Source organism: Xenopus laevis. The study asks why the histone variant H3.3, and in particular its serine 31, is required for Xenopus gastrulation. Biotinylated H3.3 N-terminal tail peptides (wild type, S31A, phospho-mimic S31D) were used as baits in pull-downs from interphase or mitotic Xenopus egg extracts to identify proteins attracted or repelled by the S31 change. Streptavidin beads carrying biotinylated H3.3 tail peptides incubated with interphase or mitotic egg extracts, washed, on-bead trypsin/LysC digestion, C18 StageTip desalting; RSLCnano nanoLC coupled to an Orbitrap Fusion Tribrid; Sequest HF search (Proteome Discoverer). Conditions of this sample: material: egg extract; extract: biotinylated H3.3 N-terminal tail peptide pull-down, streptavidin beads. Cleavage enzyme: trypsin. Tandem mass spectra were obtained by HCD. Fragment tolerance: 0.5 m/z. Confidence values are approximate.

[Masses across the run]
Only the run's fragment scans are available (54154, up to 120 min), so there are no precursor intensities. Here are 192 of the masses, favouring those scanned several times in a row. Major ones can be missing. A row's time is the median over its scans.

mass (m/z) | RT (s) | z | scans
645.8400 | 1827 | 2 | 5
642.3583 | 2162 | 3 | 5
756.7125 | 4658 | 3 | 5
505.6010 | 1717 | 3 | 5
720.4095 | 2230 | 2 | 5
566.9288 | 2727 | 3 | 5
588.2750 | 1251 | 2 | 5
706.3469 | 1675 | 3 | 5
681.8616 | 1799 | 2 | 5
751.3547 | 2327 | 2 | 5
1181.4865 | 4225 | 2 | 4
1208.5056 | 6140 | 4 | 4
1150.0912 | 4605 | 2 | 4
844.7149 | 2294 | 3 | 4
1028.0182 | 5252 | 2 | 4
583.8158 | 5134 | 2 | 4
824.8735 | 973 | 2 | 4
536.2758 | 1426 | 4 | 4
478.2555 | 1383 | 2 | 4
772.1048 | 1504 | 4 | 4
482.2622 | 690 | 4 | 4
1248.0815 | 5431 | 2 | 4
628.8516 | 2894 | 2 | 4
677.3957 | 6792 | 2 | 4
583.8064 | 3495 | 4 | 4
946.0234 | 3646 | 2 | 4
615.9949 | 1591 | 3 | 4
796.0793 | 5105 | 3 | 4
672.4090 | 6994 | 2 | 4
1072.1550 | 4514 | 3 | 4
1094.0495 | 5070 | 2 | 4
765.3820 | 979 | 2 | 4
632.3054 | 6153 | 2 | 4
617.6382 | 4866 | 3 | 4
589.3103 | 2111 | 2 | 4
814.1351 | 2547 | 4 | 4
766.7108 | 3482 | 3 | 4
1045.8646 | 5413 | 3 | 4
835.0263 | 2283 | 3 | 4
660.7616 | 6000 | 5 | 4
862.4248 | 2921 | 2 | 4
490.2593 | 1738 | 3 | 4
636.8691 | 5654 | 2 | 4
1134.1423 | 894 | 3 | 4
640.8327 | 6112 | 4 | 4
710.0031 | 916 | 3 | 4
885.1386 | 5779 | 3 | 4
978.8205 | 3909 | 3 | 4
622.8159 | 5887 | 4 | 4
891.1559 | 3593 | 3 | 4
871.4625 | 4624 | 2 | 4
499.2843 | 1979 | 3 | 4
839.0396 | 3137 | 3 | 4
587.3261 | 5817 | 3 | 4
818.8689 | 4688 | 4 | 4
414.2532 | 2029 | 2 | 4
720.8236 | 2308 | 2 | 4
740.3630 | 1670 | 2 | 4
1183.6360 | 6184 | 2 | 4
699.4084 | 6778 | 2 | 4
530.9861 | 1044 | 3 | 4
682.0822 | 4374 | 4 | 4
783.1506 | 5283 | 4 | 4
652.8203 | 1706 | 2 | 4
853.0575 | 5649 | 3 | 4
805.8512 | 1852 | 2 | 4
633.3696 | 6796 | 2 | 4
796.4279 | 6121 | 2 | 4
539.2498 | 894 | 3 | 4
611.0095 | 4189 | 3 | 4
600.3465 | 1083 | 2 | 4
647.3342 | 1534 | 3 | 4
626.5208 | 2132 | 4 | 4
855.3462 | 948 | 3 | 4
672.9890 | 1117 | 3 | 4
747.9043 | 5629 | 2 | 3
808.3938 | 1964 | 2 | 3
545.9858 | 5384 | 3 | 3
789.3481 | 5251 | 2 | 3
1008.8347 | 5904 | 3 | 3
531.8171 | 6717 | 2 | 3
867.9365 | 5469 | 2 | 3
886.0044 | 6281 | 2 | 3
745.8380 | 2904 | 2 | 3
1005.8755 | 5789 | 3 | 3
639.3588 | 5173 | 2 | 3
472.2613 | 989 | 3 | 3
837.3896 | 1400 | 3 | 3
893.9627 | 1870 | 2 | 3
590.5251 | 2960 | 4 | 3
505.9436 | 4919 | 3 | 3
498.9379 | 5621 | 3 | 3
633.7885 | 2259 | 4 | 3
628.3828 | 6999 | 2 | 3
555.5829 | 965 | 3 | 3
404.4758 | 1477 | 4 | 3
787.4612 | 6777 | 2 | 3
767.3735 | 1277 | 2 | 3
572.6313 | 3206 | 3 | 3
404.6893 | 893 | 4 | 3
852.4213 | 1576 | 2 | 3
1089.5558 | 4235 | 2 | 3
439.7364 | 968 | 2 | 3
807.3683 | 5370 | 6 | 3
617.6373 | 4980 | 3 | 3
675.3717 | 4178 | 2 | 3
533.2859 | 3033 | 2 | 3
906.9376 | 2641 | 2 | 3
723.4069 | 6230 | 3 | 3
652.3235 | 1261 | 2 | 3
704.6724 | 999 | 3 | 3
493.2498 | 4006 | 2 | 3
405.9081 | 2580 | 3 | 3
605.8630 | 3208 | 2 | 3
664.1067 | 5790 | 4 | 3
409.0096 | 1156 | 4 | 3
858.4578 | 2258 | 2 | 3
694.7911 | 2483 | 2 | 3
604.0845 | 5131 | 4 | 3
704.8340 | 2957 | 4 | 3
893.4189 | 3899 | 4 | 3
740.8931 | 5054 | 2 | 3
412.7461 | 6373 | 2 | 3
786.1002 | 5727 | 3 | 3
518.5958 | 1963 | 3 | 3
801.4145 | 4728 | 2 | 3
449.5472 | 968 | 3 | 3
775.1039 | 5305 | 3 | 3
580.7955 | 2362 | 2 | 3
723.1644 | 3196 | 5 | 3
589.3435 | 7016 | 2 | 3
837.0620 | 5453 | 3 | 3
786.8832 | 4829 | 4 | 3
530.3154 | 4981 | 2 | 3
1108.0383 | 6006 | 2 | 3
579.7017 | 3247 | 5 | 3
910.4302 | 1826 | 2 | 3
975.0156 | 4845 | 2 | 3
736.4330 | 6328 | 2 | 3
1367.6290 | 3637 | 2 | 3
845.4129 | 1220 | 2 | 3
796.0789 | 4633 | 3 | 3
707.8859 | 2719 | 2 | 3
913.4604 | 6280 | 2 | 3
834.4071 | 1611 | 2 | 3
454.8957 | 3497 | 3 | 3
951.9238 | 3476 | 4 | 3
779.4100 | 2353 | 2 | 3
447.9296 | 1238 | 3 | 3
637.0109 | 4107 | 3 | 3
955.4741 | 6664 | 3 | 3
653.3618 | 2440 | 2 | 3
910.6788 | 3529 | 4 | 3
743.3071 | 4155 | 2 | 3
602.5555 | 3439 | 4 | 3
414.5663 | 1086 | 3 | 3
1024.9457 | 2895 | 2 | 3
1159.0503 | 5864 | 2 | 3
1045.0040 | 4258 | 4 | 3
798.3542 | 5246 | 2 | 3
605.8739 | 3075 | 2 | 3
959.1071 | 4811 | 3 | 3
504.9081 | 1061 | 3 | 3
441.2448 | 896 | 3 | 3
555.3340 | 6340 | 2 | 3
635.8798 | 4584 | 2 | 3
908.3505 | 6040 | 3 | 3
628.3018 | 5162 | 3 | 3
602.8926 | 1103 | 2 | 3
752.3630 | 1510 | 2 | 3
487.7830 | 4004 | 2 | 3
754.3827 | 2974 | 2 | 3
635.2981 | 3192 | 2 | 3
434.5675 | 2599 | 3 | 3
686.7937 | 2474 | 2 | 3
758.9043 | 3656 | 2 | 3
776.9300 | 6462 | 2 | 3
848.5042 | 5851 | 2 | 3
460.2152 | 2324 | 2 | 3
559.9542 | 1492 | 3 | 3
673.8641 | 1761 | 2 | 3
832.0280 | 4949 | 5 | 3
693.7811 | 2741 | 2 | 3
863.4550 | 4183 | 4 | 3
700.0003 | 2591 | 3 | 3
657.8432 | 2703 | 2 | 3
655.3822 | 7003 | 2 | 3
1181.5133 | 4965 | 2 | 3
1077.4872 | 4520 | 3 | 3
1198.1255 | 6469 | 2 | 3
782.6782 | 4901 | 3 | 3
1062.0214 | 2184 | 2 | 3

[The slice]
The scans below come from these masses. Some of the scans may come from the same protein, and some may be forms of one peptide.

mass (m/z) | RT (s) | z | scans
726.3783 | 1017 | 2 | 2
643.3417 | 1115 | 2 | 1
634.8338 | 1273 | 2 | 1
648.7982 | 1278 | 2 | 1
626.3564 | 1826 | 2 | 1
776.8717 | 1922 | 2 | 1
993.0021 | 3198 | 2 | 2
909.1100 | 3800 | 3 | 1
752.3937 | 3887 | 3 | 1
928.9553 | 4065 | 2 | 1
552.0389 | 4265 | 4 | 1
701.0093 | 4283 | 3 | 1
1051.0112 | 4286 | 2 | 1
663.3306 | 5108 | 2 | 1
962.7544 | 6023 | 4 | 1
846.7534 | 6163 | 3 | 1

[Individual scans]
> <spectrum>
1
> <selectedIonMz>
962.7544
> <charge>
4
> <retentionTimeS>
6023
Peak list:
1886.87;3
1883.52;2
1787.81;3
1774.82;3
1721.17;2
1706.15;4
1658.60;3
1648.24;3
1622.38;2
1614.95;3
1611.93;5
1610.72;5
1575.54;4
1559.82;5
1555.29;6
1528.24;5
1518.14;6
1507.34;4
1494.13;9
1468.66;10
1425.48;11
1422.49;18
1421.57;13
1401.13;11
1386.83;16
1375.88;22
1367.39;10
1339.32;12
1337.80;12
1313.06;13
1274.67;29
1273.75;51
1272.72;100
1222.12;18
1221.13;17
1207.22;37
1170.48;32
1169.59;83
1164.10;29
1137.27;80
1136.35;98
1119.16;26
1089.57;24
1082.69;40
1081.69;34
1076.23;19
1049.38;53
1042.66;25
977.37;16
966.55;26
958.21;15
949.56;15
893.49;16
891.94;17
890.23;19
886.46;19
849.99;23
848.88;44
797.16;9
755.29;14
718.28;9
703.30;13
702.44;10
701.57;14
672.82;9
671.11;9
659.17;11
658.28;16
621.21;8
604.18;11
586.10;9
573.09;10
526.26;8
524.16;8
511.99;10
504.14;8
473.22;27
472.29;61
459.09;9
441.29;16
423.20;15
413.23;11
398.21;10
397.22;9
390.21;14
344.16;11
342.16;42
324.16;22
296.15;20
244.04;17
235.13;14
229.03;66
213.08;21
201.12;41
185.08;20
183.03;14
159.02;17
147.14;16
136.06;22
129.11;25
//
Identified fragments: 147.14 y1 +K, 472.29 y4 +PID, 658.28 y5 +W, 886.46 y7 +EV, 1272.72 y23++, 848.88 y23+++, 1622.38 y29++, 1136.35 y30+++ +Y, 1169.59 y31+++ +V, 1207.22 y32+++ +I, 229.03 b2 +EV, 342.16 b3 +I, 441.29 b4 +V, 604.18 b5 +Y, 703.30 b6 +V, 1367.39 b25++, 129.11 y1-H2O, 244.04 y2-H2O, 324.16 b3-H2O, 423.20 b4-H2O, 201.12 a2, 413.23 a4, 1081.69 y19-H2O++ or y29+++, 1119.16 y20++ or b20++, 958.21 precursor-H2O++++, 136.06 immonium Y, 159.02 immonium W
Ranking: {"EVIVYVDDQNKPPLGEGLNRPAQVTLDEVWPIDK isolated at M+1": "90%"}
Source protein: Nuclear pore complex protein Nup98-Nup96 (nup98l.L, A0A8J1MAR3)

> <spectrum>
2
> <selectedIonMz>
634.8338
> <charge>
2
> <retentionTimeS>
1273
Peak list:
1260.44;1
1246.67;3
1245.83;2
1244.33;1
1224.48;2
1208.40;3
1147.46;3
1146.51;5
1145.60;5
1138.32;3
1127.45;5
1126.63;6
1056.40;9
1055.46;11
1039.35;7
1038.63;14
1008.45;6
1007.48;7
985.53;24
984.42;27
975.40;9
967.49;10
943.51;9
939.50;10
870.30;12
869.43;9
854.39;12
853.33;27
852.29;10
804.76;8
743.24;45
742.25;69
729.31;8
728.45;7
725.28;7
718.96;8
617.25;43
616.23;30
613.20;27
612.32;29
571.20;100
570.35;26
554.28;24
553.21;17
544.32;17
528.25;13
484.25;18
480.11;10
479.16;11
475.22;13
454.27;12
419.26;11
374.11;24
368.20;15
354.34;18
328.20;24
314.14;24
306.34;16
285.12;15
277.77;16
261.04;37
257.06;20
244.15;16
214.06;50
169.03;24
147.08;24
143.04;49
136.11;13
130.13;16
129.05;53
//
Identified fragments: 147.08 y1 +K, 261.04 y2 +N, 374.11 y3 +L, 742.25 y7, 870.30 y8 +Q, 984.42 y9 +N, 1055.46 y10 +A, 528.25 y10++, 1126.63 y11 +A, 143.04 b2 +AA, 214.06 b3 +A, 285.12 b4 +A, 1008.45 b11, 129.05 y1-H2O, 571.20 y5-NH3, 725.28 y7-NH3, 853.33 y8-NH3, 257.06 a4, 854.39 y8-NH3 isotope, 1056.40 y10 isotope, 1127.45 y11 isotope
Ranking: {"AAAANQGPDVLNK": "98%"}
Source protein: Zona pellucida sperm-binding protein 3 (LOC108703555, A0A8J0U2G9)

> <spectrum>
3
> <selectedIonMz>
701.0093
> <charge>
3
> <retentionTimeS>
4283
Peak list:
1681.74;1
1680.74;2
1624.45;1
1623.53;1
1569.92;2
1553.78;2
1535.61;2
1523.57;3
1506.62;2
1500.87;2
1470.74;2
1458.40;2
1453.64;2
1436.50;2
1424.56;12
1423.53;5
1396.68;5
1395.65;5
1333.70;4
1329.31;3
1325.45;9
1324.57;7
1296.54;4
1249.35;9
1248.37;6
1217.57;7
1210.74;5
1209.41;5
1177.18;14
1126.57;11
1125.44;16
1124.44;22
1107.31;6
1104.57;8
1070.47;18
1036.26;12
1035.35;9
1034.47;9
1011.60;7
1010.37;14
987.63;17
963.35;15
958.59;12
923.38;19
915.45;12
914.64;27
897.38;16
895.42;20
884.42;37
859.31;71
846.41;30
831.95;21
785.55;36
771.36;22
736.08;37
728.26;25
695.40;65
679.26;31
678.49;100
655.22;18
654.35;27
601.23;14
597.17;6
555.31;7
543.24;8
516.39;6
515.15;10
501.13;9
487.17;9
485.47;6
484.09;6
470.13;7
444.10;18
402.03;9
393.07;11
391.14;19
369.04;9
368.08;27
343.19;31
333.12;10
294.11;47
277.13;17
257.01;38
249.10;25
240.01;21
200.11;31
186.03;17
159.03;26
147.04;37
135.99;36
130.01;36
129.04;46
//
Identified fragments: 147.04 y1 +K, 294.11 y2 +F, 393.07 y3 +V, 470.13 y8++, 1036.26 y9 +P, 597.17 y10++ +R, 678.49 y11++ +Y, 1470.74 y12 +D, 736.08 y12++, 1569.92 y13 +V, 785.55 y13++, 859.31 y14++ +F, 923.38 y15++ +Q, 958.59 y16++ +A, 186.03 b2 +QG, 257.01 b3 +A, 277.13 y2-NH3, 1453.64 y12-NH3, 240.01 b3-NH3, 368.08 b4-NH3, 515.15 b5-NH3, 728.26 b7-H2O, 895.42 b16-H2O++, 129.04 y1-H2O or b3++, 695.40 precursor-H2O+++, 135.99 immonium Y, 159.03 immonium W, 369.04 b4-NH3 isotope
Ranking: {"QGAQFVDYRPESGSWVFK": "99%"}
Source protein: Nuclear pore complex protein Nup98-Nup96 (nup98l.L, A0A8J1MAR3)

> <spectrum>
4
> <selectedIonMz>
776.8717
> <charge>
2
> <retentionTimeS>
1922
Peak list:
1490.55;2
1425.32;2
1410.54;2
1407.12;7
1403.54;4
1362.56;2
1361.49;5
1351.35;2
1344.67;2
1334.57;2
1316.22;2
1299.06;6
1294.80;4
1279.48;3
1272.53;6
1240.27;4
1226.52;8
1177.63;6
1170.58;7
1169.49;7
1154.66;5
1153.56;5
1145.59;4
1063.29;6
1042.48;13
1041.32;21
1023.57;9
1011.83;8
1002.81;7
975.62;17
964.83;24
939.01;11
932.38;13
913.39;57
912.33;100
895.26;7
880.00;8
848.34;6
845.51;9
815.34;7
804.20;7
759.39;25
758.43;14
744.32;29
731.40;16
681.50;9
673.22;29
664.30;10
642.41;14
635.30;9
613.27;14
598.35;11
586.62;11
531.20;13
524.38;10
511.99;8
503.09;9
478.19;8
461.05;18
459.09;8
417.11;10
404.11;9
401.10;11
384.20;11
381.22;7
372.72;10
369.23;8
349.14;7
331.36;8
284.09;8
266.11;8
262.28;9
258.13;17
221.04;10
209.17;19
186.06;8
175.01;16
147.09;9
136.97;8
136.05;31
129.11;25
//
Identified fragments: 175.01 y1 +R, 673.22 y6, 744.32 y7 +A, 372.72 y7++, 815.34 y8 +A, 912.33 y9 +P, 1041.32 y10 +E, 1169.49 y11 +Q, 221.04 b2 +YG, 384.20 b3 +Y, 511.99 b4 +Q, 459.09 y4-H2O, 895.26 y9-NH3, 1361.49 b13-NH3, 913.39 y9 isotope, 1042.48 y10 isotope, 1362.56 b13-NH3 isotope
Ranking: {"YGYQEPAAPVSSQR": "99%"}
Source protein: LIM and SH3 domain protein 1 (lasp1.S, A0A8J0TYS5)

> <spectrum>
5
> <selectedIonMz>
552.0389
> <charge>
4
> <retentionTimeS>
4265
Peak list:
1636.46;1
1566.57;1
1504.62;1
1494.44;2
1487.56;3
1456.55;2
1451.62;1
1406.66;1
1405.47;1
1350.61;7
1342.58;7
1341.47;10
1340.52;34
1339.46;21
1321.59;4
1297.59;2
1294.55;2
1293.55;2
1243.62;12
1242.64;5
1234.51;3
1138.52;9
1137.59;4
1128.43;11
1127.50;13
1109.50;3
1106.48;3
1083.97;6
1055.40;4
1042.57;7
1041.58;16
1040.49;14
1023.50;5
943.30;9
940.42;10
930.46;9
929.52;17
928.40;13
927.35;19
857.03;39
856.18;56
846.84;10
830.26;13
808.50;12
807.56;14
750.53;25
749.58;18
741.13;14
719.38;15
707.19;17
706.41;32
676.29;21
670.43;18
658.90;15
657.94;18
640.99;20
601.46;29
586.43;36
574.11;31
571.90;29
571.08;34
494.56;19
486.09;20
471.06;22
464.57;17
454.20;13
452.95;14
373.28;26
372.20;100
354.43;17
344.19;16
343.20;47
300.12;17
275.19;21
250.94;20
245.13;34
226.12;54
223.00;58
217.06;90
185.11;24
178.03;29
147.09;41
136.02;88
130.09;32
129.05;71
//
Identified fragments: 147.09 y1 +K, 275.19 y2 +K, 372.20 y3 +P, 574.11 y5 +SD, 601.46 y10++, 657.94 y11++ +L, 706.41 y12++ +P, 856.18 y15++ +PDS, 571.08 y15+++, 929.52 y16++ +F, 250.94 b2 +YS, 129.05 y1-H2O, 670.43 y6-NH3, 1297.59 y11-NH3, 741.13 y13-H2O++, 223.00 a2, 807.56 y14++ or b14-H2O++, 136.02 immonium Y, 373.28 y3 isotope
Ranking: {"YSPFPDSPLFRNPISDPKK": "99%"}
Source protein: Nuclear pore complex protein Nup98-Nup96 (nup98l.L, A0A8J1MAR3)

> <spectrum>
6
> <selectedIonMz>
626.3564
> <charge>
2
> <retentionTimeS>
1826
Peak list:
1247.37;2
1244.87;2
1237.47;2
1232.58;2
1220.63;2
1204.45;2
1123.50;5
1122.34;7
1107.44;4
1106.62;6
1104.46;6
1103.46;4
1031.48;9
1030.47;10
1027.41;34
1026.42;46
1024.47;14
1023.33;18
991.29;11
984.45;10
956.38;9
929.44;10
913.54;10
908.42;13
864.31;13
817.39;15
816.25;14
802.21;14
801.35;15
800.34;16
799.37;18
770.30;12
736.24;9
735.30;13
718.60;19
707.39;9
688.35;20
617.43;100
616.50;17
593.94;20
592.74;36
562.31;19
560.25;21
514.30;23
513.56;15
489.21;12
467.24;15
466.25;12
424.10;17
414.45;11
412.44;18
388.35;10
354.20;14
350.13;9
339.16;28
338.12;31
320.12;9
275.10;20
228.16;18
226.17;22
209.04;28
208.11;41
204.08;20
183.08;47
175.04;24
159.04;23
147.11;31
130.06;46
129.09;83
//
Identified fragments: 147.11 y1 +K, 204.08 y2 +G, 275.10 y3 +A, 388.35 y4 +L, 489.21 y5 +T, 560.25 y6 +A, 688.35 y7 +Q, 929.44 y9 +LQ, 1026.42 y10 +P, 562.31 y11++ +P, 226.17 b2 +QP, 864.31 b8, 129.09 y1-H2O, 799.37 y8-NH3, 1106.62 y11-NH3, 208.11 b2-H2O, 1030.47 b10-H2O, 617.43 precursor-H2O++, 1027.41 y10 isotope, 1107.44 y11-NH3 isotope
Ranking: {"QPPLQQATLAGK": "99%"}
Source protein: Nuclear pore complex protein Nup98-Nup96 (nup98l.L, A0A8J1MAR3)

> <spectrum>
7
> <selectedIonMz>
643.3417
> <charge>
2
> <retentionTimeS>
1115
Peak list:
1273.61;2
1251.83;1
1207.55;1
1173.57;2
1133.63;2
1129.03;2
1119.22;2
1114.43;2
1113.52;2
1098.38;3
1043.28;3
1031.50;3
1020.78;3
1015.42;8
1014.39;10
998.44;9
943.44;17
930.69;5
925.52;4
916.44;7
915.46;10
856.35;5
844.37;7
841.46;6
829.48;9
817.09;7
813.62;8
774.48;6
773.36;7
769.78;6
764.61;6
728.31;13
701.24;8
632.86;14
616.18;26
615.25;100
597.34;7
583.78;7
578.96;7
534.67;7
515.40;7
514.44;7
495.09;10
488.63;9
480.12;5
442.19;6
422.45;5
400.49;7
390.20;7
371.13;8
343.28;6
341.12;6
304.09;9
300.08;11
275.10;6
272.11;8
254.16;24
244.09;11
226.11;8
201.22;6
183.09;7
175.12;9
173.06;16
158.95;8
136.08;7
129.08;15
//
Identified fragments: 275.10 y2 +QK, 390.20 y3 +D, 615.25 y5 +PQ, 728.31 y6 +I, 829.48 y7 +T, 943.44 y8 +N, 1014.39 y9 +A, 1113.52 y10 +V, 173.06 b2 +AT, 272.11 b3 +V, 343.28 b4 +A, 129.08 y1-H2O, 597.34 y5-H2O, 925.52 y8-H2O, 254.16 b3-H2O, 244.09 a3, 616.18 y5 isotope, 1015.42 y9 isotope, 1114.43 y10 isotope
Ranking: {"ATVANTIPQDQK": "99%"}
Source protein: NEDD4-binding protein 1 (n4bp1, Q7ZXG4)

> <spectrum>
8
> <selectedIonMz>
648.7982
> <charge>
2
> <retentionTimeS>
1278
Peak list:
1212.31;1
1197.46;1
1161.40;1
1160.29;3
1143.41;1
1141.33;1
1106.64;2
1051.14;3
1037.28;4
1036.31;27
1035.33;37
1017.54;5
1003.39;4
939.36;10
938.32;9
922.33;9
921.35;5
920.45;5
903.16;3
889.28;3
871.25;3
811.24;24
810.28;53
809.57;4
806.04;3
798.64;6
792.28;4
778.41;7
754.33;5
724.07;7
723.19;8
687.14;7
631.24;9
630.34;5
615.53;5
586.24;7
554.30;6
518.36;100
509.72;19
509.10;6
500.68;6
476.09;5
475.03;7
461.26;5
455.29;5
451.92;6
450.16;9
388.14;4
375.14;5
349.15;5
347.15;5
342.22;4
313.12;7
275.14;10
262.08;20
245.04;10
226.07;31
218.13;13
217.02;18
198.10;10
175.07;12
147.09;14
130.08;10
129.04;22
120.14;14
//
Identified fragments: 147.09 y1 +K, 349.15 y3 +MA, 450.16 y4 +T, 723.19 y7 +GTD, 810.28 y8 +S, 938.32 y9 +Q, 1035.33 y10 +P, 518.36 y10++, 262.08 b2 +FN, 631.24 b6, 129.04 y1-H2O, 792.28 y8-H2O, 921.35 y9-NH3, 1017.54 y10-H2O, 245.04 b2-NH3, 342.22 b3-NH3, 811.24 y8 isotope, 1036.31 y10 isotope
Ranking: {"FNPQSGTDTMAK": "99%"}
Source protein: Nuclear pore complex protein Nup98-Nup96 (nup98l.L, A0A8J1MAR3)

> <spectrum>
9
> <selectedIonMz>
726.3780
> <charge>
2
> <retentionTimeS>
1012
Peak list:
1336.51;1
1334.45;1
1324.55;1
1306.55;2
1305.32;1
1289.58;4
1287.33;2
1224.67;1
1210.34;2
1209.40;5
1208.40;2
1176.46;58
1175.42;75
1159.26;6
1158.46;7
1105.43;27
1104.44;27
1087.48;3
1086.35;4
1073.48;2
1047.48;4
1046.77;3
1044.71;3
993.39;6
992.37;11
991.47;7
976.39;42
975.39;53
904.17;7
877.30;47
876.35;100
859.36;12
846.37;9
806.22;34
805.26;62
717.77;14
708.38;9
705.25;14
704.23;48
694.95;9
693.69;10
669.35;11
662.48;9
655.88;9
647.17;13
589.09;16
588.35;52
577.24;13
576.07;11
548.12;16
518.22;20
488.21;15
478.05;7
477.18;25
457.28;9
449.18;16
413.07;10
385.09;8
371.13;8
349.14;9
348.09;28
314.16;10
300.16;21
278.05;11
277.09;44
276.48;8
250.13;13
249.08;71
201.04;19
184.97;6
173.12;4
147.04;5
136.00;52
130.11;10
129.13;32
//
Identified fragments: 147.04 y1 +K, 518.22 y4 +NRT, 704.23 y6 +GE, 805.26 y7 +T, 876.35 y8 +A, 975.39 y9 +V, 488.21 y9++, 1104.44 y10 +E, 1175.42 y11 +A, 588.35 y11++, 277.09 b2 +YL, 348.09 b3 +A, 477.18 b4 +E, 576.07 b5 +V, 859.36 y8-NH3, 1086.35 y10-H2O, 1158.46 y11-NH3, 249.08 a2, 449.18 a4, 548.12 a5, 647.17 b6 or y5, 478.05 b4 isotope, 705.25 y6 isotope, 806.22 y7 isotope, 877.30 y8 isotope, 976.39 y9 isotope, 1159.26 y11-NH3 isotope, 1176.46 y11 isotope
Ranking: {"YLAEVATGENRTK": "99%"}
Source protein: Tyrosine 3-monooxygenase/tryptophan 5-monooxygenase activation protein theta S homeolog (ywhaq.S, Q7ZXH6)

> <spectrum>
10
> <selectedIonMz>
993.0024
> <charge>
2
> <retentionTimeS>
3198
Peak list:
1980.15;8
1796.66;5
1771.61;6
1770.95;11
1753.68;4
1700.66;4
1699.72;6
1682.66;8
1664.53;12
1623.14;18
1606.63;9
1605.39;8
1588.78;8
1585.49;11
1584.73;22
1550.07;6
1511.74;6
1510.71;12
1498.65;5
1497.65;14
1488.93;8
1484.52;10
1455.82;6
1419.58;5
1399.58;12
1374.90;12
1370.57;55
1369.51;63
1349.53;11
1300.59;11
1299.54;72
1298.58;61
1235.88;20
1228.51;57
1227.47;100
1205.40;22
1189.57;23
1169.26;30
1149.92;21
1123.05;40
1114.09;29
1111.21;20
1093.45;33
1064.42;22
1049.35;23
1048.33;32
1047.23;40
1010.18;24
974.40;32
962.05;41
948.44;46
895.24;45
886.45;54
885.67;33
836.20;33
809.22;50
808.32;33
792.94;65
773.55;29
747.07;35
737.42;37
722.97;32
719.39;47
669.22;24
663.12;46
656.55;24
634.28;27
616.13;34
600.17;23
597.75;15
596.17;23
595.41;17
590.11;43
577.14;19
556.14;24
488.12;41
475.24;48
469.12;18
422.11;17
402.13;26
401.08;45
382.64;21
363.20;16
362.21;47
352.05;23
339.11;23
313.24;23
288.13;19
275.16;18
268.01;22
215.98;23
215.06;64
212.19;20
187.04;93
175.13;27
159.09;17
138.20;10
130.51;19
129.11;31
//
Identified fragments: 275.16 y2 +KK, 362.21 y3 +S, 475.24 y4 +I, 590.11 y5 +D, 737.42 y6 +F, 808.32 y7 +A, 1064.42 y9 +QQ, 1227.47 y10 +Y, 1298.58 y11 +A, 1369.51 y12 +A, 1497.65 y13 +Q, 1584.73 y14 +S, 792.94 y14++, 1699.72 y15 +D, 1770.95 y16 +A, 215.06 b2 +TI, 401.08 b4 +AD, 488.12 b5 +S, 616.13 b6 +Q, 1510.71 b14, 1753.68 y16-NH3, 268.01 b3-H2O, 669.22 b7-H2O, 1606.63 b15-NH3, 187.04 a2, 363.20 y3 isotope, 1228.51 y10 isotope, 1370.57 y12 isotope, 1498.65 y13 isotope, 1511.74 b14 isotope, 1700.66 y15 isotope
Ranking: {"TIADSQAAYQQAFDISKK": "99%"}
Source protein: Tyrosine 3-monooxygenase/tryptophan 5-monooxygenase activation protein theta S homeolog (ywhaq.S, Q7ZXH6)

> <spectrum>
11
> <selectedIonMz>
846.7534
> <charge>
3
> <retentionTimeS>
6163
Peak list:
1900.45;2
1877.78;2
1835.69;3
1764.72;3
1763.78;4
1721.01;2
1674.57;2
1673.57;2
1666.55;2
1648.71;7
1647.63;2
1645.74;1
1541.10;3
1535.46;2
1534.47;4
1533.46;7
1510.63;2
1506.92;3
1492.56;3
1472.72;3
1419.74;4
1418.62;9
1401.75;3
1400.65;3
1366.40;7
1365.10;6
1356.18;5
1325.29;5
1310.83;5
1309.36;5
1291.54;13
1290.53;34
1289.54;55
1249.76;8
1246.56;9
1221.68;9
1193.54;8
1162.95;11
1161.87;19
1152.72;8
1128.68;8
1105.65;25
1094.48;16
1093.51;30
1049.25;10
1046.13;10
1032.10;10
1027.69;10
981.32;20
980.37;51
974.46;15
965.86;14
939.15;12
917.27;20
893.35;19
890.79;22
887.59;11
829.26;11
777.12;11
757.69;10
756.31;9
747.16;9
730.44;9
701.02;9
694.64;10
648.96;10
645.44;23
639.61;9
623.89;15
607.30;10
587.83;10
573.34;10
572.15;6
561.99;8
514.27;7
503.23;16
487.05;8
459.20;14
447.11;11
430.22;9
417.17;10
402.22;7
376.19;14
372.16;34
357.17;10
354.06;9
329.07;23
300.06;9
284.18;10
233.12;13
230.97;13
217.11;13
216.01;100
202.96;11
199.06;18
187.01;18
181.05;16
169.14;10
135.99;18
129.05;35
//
Identified fragments: 372.16 y3 +PKK, 503.23 y4 +M, 893.35 y8, 447.11 y8++, 980.37 y9 +S, 1093.51 y10 +L, 1289.54 y12 +PV, 645.44 y12++, 1418.62 y13 +E, 1648.71 y15 +DD, 1763.78 y16 +D, 939.15 y17++ +L, 974.46 y18++ +A, 1032.10 y19++ +D, 1105.65 y20++ +F, 1161.87 y21++ +L, 216.01 b2 +SQ, 329.07 b3 +L, 1645.74 b15, 129.05 y1-H2O, 587.83 y11-H2O++, 1400.65 y13-H2O, 701.02 y13-H2O++, 199.06 b2-NH3, 459.20 b4-NH3, 965.86 y18-NH3++ or y18-H2O++, 981.32 y9 isotope, 1094.48 y10 isotope, 1290.53 y12 isotope, 1401.75 y13-H2O isotope, 1419.74 y13 isotope, 1764.72 y16 isotope
Ranking: {"SQLFDALDDDEPVLSSGVFMPKK": "99%"}
Source protein: Nuclear pore complex protein Nup98-Nup96 (nup98l.L, A0A8J1MAR3)

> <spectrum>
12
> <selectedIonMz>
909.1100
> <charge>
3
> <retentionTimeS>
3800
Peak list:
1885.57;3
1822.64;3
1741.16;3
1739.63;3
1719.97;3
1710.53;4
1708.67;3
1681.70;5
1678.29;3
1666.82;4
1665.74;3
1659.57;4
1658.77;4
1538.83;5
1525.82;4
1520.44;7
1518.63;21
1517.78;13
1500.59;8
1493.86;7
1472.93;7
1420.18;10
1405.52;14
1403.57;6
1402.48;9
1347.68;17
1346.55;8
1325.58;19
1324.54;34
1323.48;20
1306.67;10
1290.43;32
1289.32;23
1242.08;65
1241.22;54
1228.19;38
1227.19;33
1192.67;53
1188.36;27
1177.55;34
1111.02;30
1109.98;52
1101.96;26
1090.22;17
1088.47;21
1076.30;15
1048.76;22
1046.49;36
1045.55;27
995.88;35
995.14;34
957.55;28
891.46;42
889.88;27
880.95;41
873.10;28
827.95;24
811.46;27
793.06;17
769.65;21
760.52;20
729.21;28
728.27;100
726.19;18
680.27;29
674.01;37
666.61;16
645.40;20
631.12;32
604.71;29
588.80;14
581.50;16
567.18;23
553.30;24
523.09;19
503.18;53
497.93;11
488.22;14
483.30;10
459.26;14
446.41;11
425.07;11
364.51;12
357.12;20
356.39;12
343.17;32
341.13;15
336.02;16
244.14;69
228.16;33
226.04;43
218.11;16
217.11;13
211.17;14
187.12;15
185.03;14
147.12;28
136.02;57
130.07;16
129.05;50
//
Identified fragments: 147.12 y1 +K, 218.11 y2 +A, 503.18 y5 +PTS, 631.12 y6 +K, 728.27 y7 +P, 1045.55 y10 +GFL, 604.71 y11++ +Y, 1323.48 y12 +D, 769.65 y14++ +TI, 1306.67 y23++, 228.16 b2 +LN, 1188.36 b10, 1289.32 b11 +T, 645.40 b11++, 1402.48 b12 +I, 1290.43 b23++, 129.05 y1-H2O, 1500.59 b13-NH3, 136.02 immonium Y, 729.21 y7 isotope, 1403.57 b12 isotope
Ranking: {"LNAEEDRNMDTIDYGFLPKPTSAK": "99%"}
Source protein: Nuclear pore complex protein Nup98-Nup96 (nup98l.L, A0A8J1MAR3)

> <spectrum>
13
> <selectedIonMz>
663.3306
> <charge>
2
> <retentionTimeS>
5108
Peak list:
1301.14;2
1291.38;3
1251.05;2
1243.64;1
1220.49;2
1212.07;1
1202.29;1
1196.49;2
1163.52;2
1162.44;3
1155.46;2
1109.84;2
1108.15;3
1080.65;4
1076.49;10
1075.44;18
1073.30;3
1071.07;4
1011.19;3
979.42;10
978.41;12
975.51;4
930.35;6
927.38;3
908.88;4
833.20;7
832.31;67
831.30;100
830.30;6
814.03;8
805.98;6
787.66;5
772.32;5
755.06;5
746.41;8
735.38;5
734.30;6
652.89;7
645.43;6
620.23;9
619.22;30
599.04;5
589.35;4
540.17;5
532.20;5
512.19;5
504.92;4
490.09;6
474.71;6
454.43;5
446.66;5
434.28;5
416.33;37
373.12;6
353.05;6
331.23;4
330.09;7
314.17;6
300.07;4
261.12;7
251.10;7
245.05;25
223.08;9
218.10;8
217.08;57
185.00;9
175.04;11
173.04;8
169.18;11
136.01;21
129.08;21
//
Identified fragments: 175.04 y1 +R, 532.20 y4 +PLF, 619.22 y5 +S, 734.30 y6 +D, 831.30 y7 +P, 416.33 y7++, 978.41 y8 +F, 1075.44 y9 +P, 1162.44 y10 +S, 251.10 b2 +YS, 330.09 b3-H2O, 223.08 a2, 620.23 y5 isotope, 832.31 y7 isotope, 1076.49 y9 isotope, 1163.52 y10 isotope
Ranking: {"YSPFPDSPLFR": "99%"}
Source protein: Nuclear pore complex protein Nup98-Nup96 (nup98l.L, A0A8J1MAR3)

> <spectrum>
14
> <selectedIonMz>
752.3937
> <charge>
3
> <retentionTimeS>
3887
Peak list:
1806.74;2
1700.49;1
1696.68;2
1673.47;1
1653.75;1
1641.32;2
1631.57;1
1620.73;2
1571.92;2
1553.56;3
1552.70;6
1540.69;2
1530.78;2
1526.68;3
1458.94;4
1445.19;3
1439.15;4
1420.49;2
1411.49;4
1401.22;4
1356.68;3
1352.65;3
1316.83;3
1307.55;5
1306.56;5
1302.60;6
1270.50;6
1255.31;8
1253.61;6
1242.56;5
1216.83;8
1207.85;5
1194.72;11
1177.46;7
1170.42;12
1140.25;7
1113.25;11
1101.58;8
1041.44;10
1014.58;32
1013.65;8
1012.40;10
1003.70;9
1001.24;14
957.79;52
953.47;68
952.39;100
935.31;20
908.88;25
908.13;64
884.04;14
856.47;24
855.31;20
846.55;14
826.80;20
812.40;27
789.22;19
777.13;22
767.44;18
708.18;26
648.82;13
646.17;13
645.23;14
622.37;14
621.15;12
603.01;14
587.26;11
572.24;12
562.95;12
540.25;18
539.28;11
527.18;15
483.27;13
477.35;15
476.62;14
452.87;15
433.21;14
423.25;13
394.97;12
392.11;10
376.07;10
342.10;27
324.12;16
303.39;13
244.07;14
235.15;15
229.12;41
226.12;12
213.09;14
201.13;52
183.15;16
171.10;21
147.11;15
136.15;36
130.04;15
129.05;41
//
Identified fragments: 645.23 y6, 855.31 y8 +PL, 952.39 y9 +P, 476.62 y9++, 1194.72 y11 +NK, 1552.70 y14 +DDQ, 777.13 y14++, 826.80 y15++ +V, 908.13 y16++ +Y, 957.79 y17++ +V, 229.12 b2 +EV, 342.10 b3 +I, 1041.44 b19++, 935.31 y9-NH3, 1177.46 y11-NH3, 324.12 b3-H2O, 423.25 b4-H2O, 201.13 a2, 136.15 immonium Y, 953.47 y9 isotope, 1553.56 y14 isotope
Ranking: {"EVIVYVDDQNKPPLGEGLNR": "99%"}
Source protein: Nuclear pore complex protein Nup98-Nup96 (nup98l.L, A0A8J1MAR3)

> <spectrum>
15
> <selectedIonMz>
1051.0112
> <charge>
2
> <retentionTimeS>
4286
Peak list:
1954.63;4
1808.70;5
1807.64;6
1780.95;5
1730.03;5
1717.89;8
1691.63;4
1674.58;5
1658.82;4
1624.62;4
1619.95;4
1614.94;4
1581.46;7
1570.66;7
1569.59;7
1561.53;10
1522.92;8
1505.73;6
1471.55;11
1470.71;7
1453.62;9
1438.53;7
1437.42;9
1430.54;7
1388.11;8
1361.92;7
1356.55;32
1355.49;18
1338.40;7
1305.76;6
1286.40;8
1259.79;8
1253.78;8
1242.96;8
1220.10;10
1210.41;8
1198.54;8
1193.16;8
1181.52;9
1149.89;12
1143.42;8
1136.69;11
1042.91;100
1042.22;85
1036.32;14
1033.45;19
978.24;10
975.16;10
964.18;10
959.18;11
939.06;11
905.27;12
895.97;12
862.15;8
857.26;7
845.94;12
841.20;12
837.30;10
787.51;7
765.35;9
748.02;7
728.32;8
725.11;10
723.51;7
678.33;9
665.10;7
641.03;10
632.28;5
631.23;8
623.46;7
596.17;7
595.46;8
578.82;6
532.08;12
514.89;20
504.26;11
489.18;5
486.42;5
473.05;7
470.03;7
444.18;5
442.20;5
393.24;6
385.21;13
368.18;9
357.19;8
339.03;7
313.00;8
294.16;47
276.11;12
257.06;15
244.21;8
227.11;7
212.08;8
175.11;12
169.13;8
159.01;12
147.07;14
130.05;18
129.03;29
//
Same neutral mass as scan 3, in a different charge state and at about the same time. Shared peaks include that scan's b3, y1, y2, y3, y9, y11++, y12 and y13.
Identified fragments: 147.07 y1 +K, 294.16 y2 +F, 393.24 y3 +V, 723.51 y6 +GSW, 939.06 y8 +ES, 1036.32 y9 +P, 1355.49 y11 +YR, 678.33 y11++, 1470.71 y12 +D, 1569.59 y13 +V, 257.06 b3 +QGA, 385.21 b4 +Q, 532.08 b5 +F, 631.23 b6 +V, 1807.64 b16, 129.03 y1-H2O, 276.11 y2-H2O, 1338.40 y11-NH3, 1453.62 y12-NH3, 169.13 b2-NH3, 368.18 b4-NH3, 728.32 b7-H2O, 1505.73 b14-NH3, 1691.63 b15-NH3, 357.19 a4, 504.26 a5, 1042.22 precursor-H2O++, 1042.91 precursor-NH3++, 159.01 immonium W, 1570.66 y13 isotope, 1808.70 b16 isotope
Ranking: {"QGAQFVDYRPESGSWVFK": "99%"}
Source protein: Nuclear pore complex protein Nup98-Nup96 (nup98l.L, A0A8J1MAR3)

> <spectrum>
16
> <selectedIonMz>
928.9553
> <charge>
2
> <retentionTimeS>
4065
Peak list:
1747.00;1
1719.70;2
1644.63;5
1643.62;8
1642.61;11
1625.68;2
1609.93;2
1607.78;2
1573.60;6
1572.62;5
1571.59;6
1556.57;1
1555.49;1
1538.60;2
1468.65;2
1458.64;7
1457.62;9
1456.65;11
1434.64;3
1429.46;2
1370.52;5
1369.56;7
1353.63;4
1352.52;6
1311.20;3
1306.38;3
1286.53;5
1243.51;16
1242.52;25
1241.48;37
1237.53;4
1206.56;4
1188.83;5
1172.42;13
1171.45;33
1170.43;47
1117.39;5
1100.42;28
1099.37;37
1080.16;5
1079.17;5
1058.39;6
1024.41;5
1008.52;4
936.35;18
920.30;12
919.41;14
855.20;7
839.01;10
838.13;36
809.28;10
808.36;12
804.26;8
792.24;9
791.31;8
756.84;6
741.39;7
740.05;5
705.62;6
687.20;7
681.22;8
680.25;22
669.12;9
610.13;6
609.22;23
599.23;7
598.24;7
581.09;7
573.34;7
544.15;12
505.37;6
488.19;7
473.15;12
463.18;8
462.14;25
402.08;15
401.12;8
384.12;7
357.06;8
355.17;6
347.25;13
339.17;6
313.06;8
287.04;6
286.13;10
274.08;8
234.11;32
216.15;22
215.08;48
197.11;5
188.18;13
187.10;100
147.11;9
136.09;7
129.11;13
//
Relative to scan 10, this peptide measures about 128.09 Da lighter. The peaks in common include that scan's b2, b4 and b5. Shifted by that mass: that scan's y2 to 147.11 (y1 here), y3 to 234.11 (y2 here), y4 to 347.25 (y3 here), y5 to 462.14 (y4 here), y6 to 609.22 (y5 here).
Identified fragments: 147.11 y1 +K, 234.11 y2 +S, 347.25 y3 +I, 462.14 y4 +D, 609.22 y5 +F, 680.25 y6 +A, 808.36 y7 +Q, 936.35 y8 +Q, 1099.37 y9 +Y, 1170.43 y10 +A, 1241.48 y11 +A, 1369.56 y12 +Q, 1456.65 y13 +S, 1571.59 y14 +D, 1642.61 y15 +A, 215.08 b2 +TI, 286.13 b3 +A, 401.12 b4 +D, 488.19 b5 +S, 687.20 b7 +QA, 791.31 y7-NH3, 1352.52 y12-NH3, 1625.68 y15-NH3, 197.11 b2-H2O, 384.12 b4-NH3, 598.24 b6-H2O, 669.12 b7-H2O, 187.10 a2, 136.09 immonium Y, 463.18 y4 isotope, 610.13 y5 isotope, 681.22 y6 isotope, 1100.42 y9 isotope, 1171.45 y10 isotope, 1242.52 y11 isotope, 1353.63 y12-NH3 isotope, 1370.52 y12 isotope, 1457.62 y13 isotope, 1572.62 y14 isotope, 1643.62 y15 isotope
Ranking: {"TIADSQAAYQQAFDISK": "99%"}
Source protein: Tyrosine 3-monooxygenase/tryptophan 5-monooxygenase activation protein theta S homeolog (ywhaq.S, Q7ZXH6)

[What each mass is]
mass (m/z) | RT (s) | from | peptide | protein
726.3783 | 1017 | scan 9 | YLAEVATGENRTK | ywhaq.S
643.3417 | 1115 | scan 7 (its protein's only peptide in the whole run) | ATVANTIPQDQK | n4bp1 (rests on one peptide)
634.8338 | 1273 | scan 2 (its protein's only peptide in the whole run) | AAAANQGPDVLNK | Zona pellucida sperm-binding protein 3 (A0A8J0U2G9) (rests on one peptide)
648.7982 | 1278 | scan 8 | FNPQSGTDTMAK | nup98l.L
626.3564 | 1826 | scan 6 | QPPLQQATLAGK | nup98l.L
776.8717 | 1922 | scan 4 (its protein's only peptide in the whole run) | YGYQEPAAPVSSQR | lasp1.S (rests on one peptide)
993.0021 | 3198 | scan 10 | TIADSQAAYQQAFDISKK | ywhaq.S
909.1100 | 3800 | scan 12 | LNAEEDRNMDTIDYGFLPKPTSAK | nup98l.L
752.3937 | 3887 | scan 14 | EVIVYVDDQNKPPLGEGLNR | nup98l.L
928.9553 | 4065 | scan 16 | TIADSQAAYQQAFDISK | ywhaq.S
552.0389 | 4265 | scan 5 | YSPFPDSPLFRNPISDPKK | nup98l.L
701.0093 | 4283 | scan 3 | QGAQFVDYRPESGSWVFK | nup98l.L
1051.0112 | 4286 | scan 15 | QGAQFVDYRPESGSWVFK | nup98l.L
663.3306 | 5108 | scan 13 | YSPFPDSPLFR | nup98l.L
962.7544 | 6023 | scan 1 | EVIVYVDDQNKPPLGEGLNRPAQVTLDEVWPIDK isolated at M+1 | nup98l.L
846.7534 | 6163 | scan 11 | SQLFDALDDDEPVLSSGVFMPKK | nup98l.L

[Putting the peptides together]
- Scans 1, 3, 5, 6, 8, 11, 12, 13, 14 and 15: 9 peptides of Nuclear pore complex protein Nup98-Nup96 (nup98l.L, A0A8J1MAR3). These scans cover residues 164-175, 512-530, 575-597, 783-816, 844-861, 899-910 and 1141-1164 of its 1793 residues.
- Scans 9, 10 and 16: 3 peptides of Tyrosine 3-monooxygenase/tryptophan 5-monooxygenase activation protein theta S homeolog (ywhaq.S, Q7ZXH6). These scans cover residues 128-158 of its 246 residues.